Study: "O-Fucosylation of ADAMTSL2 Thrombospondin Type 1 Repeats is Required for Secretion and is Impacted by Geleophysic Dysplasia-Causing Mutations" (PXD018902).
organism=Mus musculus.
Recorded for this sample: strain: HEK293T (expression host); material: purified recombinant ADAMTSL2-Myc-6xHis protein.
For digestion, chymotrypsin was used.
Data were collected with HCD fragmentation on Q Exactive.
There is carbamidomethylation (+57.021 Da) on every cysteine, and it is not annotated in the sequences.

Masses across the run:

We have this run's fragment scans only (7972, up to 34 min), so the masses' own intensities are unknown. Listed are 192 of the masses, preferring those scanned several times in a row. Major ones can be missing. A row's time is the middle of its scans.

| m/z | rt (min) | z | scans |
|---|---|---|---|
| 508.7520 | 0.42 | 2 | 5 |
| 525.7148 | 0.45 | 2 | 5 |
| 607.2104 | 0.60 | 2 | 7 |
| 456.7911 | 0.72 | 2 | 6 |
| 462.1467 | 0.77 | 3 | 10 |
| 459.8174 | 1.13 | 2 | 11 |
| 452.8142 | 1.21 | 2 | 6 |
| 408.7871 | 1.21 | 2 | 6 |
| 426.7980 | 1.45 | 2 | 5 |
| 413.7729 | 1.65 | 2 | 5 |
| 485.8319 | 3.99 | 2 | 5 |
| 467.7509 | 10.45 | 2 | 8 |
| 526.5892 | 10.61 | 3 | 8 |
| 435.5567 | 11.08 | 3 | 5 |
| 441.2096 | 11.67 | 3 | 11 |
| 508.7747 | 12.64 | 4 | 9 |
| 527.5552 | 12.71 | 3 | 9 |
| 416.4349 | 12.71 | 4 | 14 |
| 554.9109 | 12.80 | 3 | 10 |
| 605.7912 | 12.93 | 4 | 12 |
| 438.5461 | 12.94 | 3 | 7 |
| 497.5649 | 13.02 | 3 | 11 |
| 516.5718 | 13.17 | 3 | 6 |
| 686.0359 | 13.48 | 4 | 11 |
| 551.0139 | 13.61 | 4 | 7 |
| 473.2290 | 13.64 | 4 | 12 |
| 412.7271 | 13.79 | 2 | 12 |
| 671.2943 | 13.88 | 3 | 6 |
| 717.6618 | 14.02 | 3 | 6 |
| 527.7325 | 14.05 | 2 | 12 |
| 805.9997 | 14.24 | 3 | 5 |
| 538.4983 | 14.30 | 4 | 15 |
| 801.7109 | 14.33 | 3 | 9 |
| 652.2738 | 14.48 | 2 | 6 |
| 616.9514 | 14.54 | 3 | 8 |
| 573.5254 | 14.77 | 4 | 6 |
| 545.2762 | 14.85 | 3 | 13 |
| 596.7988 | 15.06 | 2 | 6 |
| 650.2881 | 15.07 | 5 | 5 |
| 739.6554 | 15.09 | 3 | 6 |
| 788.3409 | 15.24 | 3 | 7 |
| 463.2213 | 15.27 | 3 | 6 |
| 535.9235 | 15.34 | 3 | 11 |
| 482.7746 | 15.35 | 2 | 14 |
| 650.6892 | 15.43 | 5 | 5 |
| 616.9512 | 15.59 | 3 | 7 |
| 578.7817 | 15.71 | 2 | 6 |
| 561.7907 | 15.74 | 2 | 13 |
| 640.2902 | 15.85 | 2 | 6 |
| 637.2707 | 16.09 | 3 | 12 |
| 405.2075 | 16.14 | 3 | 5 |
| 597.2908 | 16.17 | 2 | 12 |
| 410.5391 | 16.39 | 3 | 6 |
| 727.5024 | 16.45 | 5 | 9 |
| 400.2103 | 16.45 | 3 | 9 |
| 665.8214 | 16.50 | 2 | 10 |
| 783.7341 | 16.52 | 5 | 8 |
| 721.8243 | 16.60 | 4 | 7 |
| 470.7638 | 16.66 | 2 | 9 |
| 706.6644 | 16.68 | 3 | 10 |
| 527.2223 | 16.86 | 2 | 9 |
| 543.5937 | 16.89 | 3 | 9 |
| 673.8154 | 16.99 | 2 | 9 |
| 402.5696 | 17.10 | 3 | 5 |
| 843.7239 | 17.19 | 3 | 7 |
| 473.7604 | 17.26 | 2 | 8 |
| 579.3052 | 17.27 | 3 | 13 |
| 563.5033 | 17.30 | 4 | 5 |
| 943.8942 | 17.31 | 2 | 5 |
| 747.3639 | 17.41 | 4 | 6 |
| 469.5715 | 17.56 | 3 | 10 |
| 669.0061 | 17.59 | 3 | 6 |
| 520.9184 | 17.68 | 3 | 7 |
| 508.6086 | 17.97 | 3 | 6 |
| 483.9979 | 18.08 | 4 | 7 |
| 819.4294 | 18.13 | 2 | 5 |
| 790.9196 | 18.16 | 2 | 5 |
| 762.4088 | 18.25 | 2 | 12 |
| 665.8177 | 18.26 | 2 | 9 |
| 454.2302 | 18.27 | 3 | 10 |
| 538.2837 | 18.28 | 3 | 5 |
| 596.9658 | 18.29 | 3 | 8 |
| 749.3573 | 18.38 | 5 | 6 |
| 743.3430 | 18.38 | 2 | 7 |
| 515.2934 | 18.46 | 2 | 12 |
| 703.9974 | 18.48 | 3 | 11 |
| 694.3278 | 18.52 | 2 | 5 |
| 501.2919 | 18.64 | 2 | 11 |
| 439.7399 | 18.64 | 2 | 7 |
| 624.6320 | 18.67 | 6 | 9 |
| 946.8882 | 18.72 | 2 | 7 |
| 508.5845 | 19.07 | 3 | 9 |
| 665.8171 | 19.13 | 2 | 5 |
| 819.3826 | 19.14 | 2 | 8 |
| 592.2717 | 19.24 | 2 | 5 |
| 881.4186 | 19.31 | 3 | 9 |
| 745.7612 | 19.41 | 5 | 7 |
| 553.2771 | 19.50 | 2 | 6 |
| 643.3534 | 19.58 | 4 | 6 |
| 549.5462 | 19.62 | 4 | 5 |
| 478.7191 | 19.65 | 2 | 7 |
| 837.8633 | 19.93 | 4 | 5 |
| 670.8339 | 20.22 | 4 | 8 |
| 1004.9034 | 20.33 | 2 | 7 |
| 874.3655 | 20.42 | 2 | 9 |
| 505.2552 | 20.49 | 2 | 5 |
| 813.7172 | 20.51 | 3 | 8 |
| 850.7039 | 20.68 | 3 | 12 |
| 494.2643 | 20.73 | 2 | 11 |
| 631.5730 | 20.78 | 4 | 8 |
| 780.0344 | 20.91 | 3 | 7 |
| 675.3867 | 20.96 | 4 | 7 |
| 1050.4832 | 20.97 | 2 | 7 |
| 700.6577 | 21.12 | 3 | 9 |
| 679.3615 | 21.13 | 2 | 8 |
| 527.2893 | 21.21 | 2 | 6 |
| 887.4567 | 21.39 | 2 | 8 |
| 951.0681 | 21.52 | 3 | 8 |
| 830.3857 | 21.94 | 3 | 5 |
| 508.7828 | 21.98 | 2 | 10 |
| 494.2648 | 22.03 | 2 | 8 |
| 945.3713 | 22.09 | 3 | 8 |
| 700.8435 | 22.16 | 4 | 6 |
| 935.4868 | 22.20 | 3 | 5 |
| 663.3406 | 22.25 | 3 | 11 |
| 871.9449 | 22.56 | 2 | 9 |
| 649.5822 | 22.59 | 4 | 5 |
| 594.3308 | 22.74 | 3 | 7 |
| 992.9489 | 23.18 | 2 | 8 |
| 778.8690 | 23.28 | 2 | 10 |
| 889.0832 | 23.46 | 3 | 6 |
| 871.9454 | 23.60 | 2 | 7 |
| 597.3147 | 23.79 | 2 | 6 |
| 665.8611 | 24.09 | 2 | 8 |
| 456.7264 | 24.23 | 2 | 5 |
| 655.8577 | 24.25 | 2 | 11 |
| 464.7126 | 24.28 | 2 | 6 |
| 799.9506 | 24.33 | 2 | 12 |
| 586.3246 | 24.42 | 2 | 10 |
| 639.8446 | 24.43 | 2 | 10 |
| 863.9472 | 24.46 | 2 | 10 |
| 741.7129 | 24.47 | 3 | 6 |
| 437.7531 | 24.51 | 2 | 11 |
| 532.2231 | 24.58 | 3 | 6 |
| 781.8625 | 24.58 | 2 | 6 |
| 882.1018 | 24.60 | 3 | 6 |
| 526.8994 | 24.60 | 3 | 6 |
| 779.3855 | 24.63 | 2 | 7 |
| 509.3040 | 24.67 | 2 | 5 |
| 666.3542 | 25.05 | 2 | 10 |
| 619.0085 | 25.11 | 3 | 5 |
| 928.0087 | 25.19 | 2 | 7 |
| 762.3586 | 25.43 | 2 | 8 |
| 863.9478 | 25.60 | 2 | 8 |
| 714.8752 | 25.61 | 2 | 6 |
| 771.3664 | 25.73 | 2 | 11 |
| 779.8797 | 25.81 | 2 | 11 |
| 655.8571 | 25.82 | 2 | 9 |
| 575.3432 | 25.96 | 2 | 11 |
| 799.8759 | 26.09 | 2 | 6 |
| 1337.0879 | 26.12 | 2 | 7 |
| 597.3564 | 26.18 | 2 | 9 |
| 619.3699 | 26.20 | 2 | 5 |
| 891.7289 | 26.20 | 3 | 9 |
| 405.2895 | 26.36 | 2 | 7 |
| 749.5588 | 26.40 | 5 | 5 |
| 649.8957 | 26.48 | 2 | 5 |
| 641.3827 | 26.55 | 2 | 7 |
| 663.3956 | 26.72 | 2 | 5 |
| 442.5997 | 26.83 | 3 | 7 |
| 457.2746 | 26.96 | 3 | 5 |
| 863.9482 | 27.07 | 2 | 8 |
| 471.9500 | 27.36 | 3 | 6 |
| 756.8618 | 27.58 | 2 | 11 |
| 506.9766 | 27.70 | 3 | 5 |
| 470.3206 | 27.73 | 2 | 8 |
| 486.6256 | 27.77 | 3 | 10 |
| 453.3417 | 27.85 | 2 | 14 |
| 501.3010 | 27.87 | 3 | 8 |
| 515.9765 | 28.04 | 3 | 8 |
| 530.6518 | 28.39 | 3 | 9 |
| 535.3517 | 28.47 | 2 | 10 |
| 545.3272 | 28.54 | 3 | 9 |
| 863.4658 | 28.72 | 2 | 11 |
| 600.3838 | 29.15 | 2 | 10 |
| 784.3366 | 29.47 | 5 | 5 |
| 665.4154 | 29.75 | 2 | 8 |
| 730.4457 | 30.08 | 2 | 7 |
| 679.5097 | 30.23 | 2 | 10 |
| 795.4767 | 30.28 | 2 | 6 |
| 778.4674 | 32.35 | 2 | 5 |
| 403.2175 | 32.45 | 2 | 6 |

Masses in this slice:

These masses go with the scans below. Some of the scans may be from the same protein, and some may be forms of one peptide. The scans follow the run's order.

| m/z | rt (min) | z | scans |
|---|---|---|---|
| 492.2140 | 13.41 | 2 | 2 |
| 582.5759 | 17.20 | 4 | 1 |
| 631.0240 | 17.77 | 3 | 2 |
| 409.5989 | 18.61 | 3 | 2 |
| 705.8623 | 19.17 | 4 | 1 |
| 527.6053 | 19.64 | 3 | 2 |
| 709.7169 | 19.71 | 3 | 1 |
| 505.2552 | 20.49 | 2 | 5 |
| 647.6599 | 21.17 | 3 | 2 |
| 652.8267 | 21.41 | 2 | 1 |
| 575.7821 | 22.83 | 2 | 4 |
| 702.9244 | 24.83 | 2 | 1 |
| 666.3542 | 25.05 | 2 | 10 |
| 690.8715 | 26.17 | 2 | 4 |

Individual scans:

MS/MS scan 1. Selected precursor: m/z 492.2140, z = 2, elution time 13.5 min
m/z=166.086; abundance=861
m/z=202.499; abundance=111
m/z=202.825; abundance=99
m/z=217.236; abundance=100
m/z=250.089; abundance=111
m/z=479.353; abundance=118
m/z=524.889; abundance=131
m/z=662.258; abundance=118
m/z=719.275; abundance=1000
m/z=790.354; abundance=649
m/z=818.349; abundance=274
Top candidate: ERCSEGVF 80%
Protein: Splicing factor, proline- and glutamine-rich (Sfpq, Q8VIJ6), if the peptide is right
Explained peaks:
719.28  b6
166.09  y1
790.35  a7
818.35  b7
662.26  b5

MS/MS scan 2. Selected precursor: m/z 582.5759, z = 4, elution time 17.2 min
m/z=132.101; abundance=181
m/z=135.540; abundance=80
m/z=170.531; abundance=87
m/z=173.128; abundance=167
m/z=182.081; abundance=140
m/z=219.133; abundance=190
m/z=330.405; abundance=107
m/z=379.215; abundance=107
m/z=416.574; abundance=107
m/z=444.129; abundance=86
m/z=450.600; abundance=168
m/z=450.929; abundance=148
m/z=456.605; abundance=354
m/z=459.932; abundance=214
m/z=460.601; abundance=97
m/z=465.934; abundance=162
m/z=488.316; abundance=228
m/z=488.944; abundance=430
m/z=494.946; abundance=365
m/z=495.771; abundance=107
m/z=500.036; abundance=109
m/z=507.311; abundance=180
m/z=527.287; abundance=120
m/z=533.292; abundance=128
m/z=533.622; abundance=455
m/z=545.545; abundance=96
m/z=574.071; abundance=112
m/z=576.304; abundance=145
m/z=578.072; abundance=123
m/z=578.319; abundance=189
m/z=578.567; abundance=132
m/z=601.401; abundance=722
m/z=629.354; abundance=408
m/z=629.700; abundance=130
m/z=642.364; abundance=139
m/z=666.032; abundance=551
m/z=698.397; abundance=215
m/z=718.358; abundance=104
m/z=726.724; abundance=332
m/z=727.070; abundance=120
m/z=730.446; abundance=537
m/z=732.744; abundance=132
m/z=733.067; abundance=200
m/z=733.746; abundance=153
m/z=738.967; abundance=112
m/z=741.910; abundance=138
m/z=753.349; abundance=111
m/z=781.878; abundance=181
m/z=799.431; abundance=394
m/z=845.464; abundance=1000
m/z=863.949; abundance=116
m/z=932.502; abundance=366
Top candidate: ETRLKEKKPGDLSDELRISL 98%
Protein: Splicing factor 3B subunit 2 (Sf3b2, Q3UJB0)
Explained peaks:
845.46  y7
601.40  y5
666.03  b17^3
730.45  y6
799.43  b14^2
932.50  y8
494.95  b13^3
488.32  y4
698.40  b12^2
219.13  y2
578.32  parent-NH3^4
132.10  y1
507.31  b8^2
465.93  b12^3
576.30  b15^3
741.91  b13^2
732.74  b19^3
578.57  parent-NH3^4 isotope
533.29  b14^3
578.07  parent-H2O^4
863.95  b15^2
379.22  b6^2

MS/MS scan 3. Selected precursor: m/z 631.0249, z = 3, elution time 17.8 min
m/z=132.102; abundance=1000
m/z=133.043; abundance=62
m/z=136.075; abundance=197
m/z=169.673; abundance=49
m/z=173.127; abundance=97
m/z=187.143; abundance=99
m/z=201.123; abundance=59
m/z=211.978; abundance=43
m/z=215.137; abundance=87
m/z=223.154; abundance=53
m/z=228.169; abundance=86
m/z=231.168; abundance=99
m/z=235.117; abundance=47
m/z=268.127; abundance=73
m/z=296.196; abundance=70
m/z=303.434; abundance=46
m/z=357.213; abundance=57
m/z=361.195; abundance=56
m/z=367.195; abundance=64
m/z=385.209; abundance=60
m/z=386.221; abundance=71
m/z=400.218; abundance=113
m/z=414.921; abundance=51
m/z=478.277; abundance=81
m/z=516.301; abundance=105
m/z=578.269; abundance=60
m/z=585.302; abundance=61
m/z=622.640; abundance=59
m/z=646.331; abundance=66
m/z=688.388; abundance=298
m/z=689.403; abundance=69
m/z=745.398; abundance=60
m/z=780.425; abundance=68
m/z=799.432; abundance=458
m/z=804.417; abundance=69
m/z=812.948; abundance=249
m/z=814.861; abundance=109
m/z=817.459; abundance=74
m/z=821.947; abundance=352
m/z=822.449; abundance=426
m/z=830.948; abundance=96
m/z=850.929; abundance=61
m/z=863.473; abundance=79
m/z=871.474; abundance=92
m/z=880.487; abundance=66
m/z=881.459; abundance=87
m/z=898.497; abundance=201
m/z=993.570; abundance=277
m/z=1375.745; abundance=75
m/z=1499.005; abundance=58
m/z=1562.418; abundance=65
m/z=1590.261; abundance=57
Top candidate: LTVKDNQVVQLHPSTVL 90%
Protein: ATP-dependent RNA helicase DHX15 (Dhx15, O35286)
Explained peaks:
132.10  y1
799.43  b7
822.45  b15-NH3^2
821.95  b15-H2O^2
688.39  b12^2
993.57  y9
898.50  b8
400.22  b7^2
516.30  y5
187.14  a2
231.17  y2
173.13  internal-TV-CO
830.95  b15^2
871.47  b16-H2O^2
215.14  b2
881.46  b8-NH3
228.17  internal-VK
478.28  internal-VQLH
296.20  b3-H2O
780.43  b14^2
880.49  b16^2
385.21  internal-PSTV
201.12  internal-TV
235.12  internal-HP

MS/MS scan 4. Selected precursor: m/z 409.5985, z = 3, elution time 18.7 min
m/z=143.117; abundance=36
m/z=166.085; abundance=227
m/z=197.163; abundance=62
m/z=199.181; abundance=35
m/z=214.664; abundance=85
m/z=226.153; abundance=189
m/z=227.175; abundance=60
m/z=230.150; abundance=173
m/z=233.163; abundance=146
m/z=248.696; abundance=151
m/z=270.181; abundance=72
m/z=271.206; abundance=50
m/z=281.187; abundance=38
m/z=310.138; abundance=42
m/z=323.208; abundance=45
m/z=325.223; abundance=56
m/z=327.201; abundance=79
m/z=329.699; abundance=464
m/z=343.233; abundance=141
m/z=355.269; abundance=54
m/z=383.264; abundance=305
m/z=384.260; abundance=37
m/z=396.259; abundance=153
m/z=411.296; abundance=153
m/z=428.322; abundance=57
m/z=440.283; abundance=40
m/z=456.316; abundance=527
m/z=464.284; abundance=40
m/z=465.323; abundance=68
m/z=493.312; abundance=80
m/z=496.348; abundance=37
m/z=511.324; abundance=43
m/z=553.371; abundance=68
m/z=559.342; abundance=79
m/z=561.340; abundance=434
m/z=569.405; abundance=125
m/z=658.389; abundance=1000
Top candidate: TKILIPPKGLF 99%
Protein: Splicing factor 3A subunit 1 (Sf3a1, Q8K4Z5)
Explained peaks:
658.39  y6
456.32  b4
329.70  y6^2
561.34  y5
166.09  y1
226.15  internal-PK
230.15  b2
396.26  internal-PKGL
343.23  b3
569.41  b5
493.31  internal-PPKGL
227.18  internal-IL
428.32  a4
325.22  b3-H2O
355.27  internal-KIL
323.21  internal-PPK
464.28  y4
199.18  internal-IL-CO

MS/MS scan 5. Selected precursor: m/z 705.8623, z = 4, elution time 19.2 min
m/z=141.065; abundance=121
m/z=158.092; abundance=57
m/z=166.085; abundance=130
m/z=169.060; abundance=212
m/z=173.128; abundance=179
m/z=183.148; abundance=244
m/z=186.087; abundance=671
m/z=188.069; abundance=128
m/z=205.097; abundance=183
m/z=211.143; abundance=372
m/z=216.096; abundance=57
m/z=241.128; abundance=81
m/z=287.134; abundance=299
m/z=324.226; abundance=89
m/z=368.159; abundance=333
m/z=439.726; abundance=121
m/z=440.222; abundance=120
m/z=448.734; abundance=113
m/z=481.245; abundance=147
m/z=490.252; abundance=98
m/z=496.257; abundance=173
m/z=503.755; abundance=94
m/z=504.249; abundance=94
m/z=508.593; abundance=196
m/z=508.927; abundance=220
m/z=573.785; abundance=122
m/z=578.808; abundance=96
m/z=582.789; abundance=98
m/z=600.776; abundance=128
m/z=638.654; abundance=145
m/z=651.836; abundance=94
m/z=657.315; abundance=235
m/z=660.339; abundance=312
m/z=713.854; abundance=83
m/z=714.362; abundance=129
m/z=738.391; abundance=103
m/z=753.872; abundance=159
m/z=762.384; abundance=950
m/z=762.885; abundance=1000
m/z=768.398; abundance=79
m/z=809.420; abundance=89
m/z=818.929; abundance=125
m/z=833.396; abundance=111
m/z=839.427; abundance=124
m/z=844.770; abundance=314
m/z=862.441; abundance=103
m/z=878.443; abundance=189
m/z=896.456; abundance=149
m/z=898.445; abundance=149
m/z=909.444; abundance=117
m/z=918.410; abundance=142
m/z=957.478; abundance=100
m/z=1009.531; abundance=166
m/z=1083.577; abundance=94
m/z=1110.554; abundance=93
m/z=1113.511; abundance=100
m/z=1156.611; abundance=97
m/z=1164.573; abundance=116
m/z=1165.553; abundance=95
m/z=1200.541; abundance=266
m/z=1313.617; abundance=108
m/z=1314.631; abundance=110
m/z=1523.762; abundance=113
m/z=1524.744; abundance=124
Top candidate: unknown

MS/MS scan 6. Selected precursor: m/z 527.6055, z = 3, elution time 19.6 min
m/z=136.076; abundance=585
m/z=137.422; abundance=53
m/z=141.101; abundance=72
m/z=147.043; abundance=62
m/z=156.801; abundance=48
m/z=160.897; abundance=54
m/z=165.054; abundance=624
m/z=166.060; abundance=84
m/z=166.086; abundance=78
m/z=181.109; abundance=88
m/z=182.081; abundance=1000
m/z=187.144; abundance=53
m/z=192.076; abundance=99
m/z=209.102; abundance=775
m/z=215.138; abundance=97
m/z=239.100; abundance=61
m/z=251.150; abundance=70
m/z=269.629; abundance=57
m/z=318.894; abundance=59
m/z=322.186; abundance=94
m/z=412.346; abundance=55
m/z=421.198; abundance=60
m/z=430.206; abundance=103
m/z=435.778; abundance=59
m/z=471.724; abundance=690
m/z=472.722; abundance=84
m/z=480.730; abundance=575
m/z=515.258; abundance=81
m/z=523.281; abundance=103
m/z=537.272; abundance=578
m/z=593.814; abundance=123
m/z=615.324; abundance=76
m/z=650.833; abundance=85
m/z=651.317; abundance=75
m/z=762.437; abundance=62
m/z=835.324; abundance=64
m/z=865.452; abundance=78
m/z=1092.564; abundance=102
Top candidate: AHIDGDHLTLLNVY 99%
Protein: ATP-dependent RNA helicase DHX15 (Dhx15, O35286)
Explained peaks:
182.08  y1
209.10  b2
471.72  b9-H2O^2
136.08  Imm-Y
537.27  b10^2
480.73  b9^2
593.81  b11^2
430.21  b8^2
215.14  internal-LT
322.19  b3
181.11  a2
650.83  b12^2
251.15  internal-HI
421.20  b8-H2O^2
187.14  internal-LT-CO

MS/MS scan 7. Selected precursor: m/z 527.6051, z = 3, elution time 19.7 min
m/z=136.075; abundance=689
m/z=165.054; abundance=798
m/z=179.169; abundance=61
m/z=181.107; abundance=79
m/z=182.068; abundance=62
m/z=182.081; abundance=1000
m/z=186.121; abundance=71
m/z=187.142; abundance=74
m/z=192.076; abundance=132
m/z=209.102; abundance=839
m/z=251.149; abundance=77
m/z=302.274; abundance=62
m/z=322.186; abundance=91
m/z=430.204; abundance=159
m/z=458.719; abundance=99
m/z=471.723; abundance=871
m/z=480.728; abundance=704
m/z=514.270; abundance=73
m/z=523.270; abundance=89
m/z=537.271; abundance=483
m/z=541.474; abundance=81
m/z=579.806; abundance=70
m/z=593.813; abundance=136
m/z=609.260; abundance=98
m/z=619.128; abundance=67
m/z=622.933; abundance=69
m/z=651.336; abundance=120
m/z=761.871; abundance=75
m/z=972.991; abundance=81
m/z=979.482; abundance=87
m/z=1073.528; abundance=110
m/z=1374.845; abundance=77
Same precursor as scan 6 and at about the same time. Shared peaks include scan 6's b2, b3, b8^2, b9^2, b10^2, b11^2 and y1.
Top candidate: AHIDGDHLTLLNVY 99%
Protein: ATP-dependent RNA helicase DHX15 (Dhx15, O35286)
Explained peaks:
182.08  y1
471.72  b9-H2O^2
209.10  b2
480.73  b9^2
136.08  Imm-Y
537.27  b10^2
430.20  b8^2
593.81  b11^2
1073.53  b10
609.26  b6
322.19  b3
181.11  a2
251.15  internal-HI

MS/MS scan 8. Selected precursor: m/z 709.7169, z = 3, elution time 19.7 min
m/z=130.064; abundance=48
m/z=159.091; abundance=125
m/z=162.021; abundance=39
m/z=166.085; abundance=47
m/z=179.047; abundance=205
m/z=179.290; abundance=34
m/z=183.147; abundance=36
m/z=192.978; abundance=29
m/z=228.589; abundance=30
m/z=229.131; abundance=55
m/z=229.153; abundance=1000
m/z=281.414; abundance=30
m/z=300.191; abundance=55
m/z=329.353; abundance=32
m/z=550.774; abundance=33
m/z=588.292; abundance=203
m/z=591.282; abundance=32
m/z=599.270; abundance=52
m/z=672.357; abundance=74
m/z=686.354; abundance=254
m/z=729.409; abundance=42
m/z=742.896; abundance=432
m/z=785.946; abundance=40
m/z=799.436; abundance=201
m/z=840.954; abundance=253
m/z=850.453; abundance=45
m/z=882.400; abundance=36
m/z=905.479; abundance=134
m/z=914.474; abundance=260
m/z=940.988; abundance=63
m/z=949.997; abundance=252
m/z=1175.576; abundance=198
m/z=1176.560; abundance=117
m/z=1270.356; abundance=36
Top candidate: NELRVAPEEHPVLLTEAPL 90%
Protein: Actin, cytoplasmic 2 (Actg1, P63260) (or a close relative)
Explained peaks:
229.15  y2
742.90  b13^2
914.47  b16^2
686.35  b12^2
840.95  b15-H2O^2
950.00  b17^2
588.29  b10^2
799.44  b14^2
1175.58  b10
905.48  b16-H2O^2
940.99  b17-H2O^2
300.19  y3

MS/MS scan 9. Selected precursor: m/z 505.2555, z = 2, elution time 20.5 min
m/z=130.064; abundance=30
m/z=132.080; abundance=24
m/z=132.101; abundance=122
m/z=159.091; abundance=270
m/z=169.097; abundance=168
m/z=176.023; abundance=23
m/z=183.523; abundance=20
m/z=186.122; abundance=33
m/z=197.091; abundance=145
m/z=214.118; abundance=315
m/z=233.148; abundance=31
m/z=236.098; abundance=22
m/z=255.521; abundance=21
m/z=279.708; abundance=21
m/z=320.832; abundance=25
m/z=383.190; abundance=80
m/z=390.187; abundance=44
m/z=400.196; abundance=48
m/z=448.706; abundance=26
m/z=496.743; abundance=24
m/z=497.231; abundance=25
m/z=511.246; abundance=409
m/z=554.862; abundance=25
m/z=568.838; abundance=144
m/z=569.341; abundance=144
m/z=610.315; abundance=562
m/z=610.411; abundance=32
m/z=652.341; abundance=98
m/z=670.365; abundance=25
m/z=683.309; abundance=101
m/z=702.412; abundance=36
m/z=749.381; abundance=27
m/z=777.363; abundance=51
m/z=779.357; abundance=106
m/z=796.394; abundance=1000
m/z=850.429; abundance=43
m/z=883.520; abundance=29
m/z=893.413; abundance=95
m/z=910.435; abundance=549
Top candidate: unidentified

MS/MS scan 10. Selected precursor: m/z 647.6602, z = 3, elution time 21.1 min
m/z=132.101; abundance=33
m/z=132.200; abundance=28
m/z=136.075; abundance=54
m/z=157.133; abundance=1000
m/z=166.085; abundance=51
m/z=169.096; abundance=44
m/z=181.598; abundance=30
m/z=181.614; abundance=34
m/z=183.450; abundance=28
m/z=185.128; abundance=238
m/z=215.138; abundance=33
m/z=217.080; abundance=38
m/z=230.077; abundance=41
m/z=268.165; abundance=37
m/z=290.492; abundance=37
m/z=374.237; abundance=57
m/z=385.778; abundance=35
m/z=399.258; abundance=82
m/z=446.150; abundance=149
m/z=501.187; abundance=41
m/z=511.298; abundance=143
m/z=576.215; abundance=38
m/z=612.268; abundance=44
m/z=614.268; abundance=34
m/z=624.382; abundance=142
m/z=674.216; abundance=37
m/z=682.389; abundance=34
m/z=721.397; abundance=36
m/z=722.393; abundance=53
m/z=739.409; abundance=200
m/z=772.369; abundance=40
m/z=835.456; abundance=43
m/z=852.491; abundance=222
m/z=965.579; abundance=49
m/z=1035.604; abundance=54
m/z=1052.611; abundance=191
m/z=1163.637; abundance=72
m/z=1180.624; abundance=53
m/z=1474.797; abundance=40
Top candidate: AITDNDMQSILDLHNKL 99%
Protein: Cysteine-rich secretory protein LCCL domain-containing 1 (Crispld1, Q8CGD2)
Explained peaks:
157.13  a2
185.13  b2
852.49  y7
739.41  y6
1052.61  y9
446.15  internal-TDND
511.30  y4
624.38  y5
1163.64  y10-NH3
374.24  y3
965.58  y8
612.27  b6-H2O
835.46  y7-NH3
230.08  internal-DN
217.08  internal-TD
268.17  b3-H2O
721.40  y6-H2O
132.10  y1
215.14  internal-IT

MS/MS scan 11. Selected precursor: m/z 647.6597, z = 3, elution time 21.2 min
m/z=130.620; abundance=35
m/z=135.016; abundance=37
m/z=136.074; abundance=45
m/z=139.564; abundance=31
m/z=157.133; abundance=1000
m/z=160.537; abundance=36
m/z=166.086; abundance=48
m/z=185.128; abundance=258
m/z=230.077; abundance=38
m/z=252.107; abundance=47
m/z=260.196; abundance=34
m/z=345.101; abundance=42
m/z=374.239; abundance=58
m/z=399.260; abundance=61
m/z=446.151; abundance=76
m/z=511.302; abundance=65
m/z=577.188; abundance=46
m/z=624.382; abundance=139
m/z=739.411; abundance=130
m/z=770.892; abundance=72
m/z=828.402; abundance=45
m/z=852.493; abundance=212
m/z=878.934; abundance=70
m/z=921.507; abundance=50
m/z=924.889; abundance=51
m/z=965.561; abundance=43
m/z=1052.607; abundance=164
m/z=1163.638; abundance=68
Same precursor as scan 10 and at about the same time. Recurring here: scan 10's b2, y3, y4, y5, y6, y7 and y9.
Top candidate: AITDNDMQSILDLHNKL 99%
Protein: Cysteine-rich secretory protein LCCL domain-containing 1 (Crispld1, Q8CGD2)
Explained peaks:
157.13  a2
185.13  b2
852.49  y7
1052.61  y9
624.38  y5
739.41  y6
446.15  internal-TDND
770.89  y13^2
878.93  y15^2
1163.64  y10-NH3
511.30  y4
374.24  y3
252.11  internal-HN
828.40  y14^2
345.10  internal-DND
230.08  internal-DN
260.20  y2

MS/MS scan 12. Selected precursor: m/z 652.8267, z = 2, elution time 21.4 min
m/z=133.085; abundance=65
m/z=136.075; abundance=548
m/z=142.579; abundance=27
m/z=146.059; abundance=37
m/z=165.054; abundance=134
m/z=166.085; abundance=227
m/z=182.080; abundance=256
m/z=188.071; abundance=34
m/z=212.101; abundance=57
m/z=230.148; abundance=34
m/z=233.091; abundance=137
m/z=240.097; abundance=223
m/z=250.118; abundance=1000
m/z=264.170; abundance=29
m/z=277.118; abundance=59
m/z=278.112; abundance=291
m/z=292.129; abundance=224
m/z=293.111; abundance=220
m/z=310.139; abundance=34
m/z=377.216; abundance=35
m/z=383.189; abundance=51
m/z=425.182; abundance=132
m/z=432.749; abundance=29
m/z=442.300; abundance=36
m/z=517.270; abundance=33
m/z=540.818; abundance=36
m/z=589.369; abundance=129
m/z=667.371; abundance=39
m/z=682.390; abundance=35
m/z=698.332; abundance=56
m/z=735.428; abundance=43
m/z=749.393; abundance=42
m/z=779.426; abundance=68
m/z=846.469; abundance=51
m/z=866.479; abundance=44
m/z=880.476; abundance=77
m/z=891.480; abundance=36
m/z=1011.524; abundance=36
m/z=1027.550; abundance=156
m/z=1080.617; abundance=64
Top candidate: NYFTKLVEQY 99%
Protein: Splicing factor 3A subunit 1 (Sf3a1, Q8K4Z5)
Explained peaks:
250.12  a2
136.08  Imm-Y
278.11  b2
182.08  y1
292.13  y2-H2O
293.11  y2-NH3
1027.55  y8
425.18  b3
880.48  y7
779.43  y6
866.48  b7
749.39  b6-H2O
442.30  internal-TKLV
377.22  internal-FTK
310.14  y2
230.15  internal-TK

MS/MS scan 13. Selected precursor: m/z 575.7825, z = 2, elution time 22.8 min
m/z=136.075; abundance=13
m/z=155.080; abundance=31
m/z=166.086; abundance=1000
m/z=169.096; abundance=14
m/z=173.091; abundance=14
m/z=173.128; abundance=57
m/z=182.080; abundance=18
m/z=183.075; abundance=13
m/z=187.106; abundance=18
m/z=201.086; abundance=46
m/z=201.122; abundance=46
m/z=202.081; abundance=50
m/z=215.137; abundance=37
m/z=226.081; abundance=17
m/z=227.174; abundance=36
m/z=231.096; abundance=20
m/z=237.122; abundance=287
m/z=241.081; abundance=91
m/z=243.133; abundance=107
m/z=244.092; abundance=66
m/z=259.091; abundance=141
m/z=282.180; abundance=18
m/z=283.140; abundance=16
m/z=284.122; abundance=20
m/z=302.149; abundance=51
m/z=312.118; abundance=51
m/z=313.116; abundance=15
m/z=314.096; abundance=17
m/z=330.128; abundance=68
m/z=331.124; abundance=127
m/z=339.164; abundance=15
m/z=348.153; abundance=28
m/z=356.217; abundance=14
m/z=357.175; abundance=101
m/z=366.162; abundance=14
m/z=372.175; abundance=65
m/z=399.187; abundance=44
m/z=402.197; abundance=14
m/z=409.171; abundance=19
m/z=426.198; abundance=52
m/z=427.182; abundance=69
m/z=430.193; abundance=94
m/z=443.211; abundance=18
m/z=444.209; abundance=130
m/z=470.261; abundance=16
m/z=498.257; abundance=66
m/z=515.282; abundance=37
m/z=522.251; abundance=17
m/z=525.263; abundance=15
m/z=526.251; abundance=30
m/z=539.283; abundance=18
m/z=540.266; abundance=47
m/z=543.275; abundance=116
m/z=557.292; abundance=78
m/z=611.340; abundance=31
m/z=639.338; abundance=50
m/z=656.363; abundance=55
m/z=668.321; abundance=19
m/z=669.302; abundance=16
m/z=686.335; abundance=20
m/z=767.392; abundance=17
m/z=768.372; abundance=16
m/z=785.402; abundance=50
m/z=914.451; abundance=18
Top candidate: VSNELLEEAF 99%
Protein: Splicing factor, proline- and glutamine-rich (Sfpq, Q8VIJ6) (or a close relative)
Explained peaks:
166.09  y1
237.12  y2
259.09  internal-EE
444.21  internal-SNEL
331.12  internal-SNE
543.28  b5
243.13  internal-EL
357.18  internal-NEL
430.19  b4
241.08  internal-EE-H2O
330.13  internal-EEA
244.09  internal-NE
372.18  internal-LEE
656.36  b6
312.12  internal-EEA-H2O
639.34  b6-NH3
785.40  b7
202.08  internal-SN
201.09  internal-EA
515.28  a5
215.14  internal-EL-CO
227.17  internal-LL
526.25  b5-NH3
348.15  y3-H2O
284.12  b3-NH3
231.10  internal-EE-CO
914.45  b8
443.21  internal-LEEA
187.11  b2
226.08  internal-NE-H2O
767.39  b7-H2O
470.26  internal-NELL
768.37  b7-NH3
283.14  b3-H2O
525.26  b5-H2O
313.12  internal-SNE-H2O
339.16  internal-NEL-H2O
366.16  y3
402.20  a4
169.10  b2-H2O
356.22  internal-ELL
173.09  internal-EA-CO
183.08  internal-EA-H2O

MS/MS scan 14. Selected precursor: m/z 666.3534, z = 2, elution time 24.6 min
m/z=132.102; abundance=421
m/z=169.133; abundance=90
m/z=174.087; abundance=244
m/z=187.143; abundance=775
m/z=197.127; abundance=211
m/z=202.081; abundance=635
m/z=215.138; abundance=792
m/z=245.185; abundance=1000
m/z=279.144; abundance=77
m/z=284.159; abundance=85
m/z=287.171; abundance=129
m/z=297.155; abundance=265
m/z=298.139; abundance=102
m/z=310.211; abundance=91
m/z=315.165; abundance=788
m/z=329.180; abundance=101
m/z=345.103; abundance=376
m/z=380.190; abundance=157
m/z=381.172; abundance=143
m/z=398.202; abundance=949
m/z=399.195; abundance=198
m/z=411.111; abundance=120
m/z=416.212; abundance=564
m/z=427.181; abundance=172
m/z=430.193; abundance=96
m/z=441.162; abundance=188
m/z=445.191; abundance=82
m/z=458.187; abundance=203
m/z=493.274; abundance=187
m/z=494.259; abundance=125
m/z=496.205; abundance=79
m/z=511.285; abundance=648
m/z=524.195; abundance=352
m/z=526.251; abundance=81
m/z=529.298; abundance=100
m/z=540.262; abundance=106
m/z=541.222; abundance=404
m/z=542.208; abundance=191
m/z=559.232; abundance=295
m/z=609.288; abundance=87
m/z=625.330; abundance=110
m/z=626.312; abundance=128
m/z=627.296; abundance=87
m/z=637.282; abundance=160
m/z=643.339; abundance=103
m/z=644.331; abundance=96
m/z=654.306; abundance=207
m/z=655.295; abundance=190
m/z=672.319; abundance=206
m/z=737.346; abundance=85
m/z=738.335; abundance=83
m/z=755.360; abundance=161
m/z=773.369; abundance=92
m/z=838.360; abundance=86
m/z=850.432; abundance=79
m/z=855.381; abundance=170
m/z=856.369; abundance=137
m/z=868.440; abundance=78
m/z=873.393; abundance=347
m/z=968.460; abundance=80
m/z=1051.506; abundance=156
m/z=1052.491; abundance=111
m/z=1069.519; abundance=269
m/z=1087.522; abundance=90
Top candidate: NSLTINN[Deamidated]DITLL 70% / NSLTIN[Deamidated]NDITLL 25%
These differ only in where the modification sits.
Protein: Chymotrypsinogen A (P00766, Bos taurus), a common contaminant
Explained peaks (first sequence):
245.19  y2
398.20  b4-H2O
215.14  internal-LT
315.17  b3
187.14  internal-LT-CO
511.29  b5-H2O
202.08  b2
416.21  b4
132.10  y1
345.10  internal-NN[Deamidated]D
873.39  b8
1069.52  b10-H2O
297.16  b3-H2O
174.09  a2
197.13  internal-LT-H2O
458.19  internal-INN[Deamidated]D
855.38  b8-H2O
856.37  b8-NH3
287.17  a3
626.31  b6-NH3
625.33  b6-H2O
643.34  b6
298.14  b3-NH3
329.18  internal-TIN
529.30  b5
1087.52  b10
445.19  internal-N[Deamidated]DIT
968.46  b9-H2O

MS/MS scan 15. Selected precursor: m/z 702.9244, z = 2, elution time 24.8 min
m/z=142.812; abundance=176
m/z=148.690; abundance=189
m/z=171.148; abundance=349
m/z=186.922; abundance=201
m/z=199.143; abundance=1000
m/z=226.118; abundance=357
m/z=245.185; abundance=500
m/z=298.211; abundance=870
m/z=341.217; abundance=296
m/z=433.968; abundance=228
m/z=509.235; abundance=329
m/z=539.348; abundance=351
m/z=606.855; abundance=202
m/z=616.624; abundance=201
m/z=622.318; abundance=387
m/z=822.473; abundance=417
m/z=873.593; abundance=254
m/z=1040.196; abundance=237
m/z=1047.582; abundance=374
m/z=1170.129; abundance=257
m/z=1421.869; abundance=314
Top candidate: VVVLQPDAPQILL 99%
Protein: Calsyntenin-3 (Clstn3, Q99JH7)
Explained peaks:
199.14  b2
298.21  b3
245.19  y2
822.47  b8
622.32  internal-PDAPQI
1047.58  b10
226.12  internal-QP
539.35  b5
171.15  a2
509.24  internal-PDAPQ
341.22  internal-VLQ

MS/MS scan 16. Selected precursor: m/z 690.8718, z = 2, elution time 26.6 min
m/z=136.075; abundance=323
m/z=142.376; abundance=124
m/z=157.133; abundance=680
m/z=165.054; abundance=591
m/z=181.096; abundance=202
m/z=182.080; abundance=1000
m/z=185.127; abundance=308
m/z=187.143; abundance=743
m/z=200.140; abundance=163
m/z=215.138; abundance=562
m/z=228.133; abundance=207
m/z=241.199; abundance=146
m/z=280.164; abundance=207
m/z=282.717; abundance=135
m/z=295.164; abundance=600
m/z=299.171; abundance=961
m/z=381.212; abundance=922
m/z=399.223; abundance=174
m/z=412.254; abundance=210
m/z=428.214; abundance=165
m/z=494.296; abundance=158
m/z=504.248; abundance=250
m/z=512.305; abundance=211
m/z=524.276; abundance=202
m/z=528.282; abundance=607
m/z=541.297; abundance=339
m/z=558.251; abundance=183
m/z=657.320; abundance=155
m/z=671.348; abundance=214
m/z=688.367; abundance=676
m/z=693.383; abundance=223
Top candidate: ALNLEFPTVTLY 99%
Protein: Calsyntenin-3 (Clstn3, Q99JH7)
Explained peaks:
182.08  y1
299.17  b3
187.14  internal-TL-CO
157.13  a2
688.37  b6
295.16  y2
215.14  internal-TL
541.30  b5
136.08  Imm-Y
185.13  b2
693.38  y6
512.31  internal-PTVTL
412.25  b4
228.13  internal-LN
524.28  b5-NH3
399.22  internal-PTVT
200.14  internal-LN-CO

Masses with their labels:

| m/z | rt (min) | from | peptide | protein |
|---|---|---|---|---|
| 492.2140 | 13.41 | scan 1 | ERCSEGVF (uncertain) | Sfpq, if the peptide is right |
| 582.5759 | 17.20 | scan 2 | ETRLKEKKPGDLSDELRISL | Sf3b2 |
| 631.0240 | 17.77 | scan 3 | LTVKDNQVVQLHPSTVL | Dhx15 |
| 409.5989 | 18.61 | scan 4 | TKILIPPKGLF | Sf3a1 |
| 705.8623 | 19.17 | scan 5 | unlabelled | - |
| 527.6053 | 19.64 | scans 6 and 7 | AHIDGDHLTLLNVY | Dhx15 |
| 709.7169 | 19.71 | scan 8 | NELRVAPEEHPVLLTEAPL | Actg1 (or a close relative) |
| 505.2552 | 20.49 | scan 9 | unlabelled | - |
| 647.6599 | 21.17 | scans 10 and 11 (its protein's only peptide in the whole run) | AITDNDMQSILDLHNKL | Crispld1 (rests on one peptide) |
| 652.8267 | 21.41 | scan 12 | NYFTKLVEQY | Sf3a1 |
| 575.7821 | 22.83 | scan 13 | VSNELLEEAF | Sfpq (or a close relative) |
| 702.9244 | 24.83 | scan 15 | VVVLQPDAPQILL | Clstn3 |
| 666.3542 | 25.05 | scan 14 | NSLTINN[Deamidated]DITLL (site uncertain) | Chymotrypsinogen A (P00766) of Bos taurus, a contaminant |
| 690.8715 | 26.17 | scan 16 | ALNLEFPTVTLY | Clstn3 |

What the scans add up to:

- Scans 3, 6 and 7: 2 peptides of ATP-dependent RNA helicase DHX15 (Dhx15, O35286). These scans cover residues 618-631 and 711-727 of its 795 residues.
- Scans 4 and 12: 2 peptides of Splicing factor 3A subunit 1 (Sf3a1, Q8K4Z5). These scans cover residues 206-226 of its 791 residues.
- Scans 15 and 16: 2 peptides of Calsyntenin-3 (Clstn3, Q99JH7). These scans cover residues 451-462 and 633-645 of its 956 residues.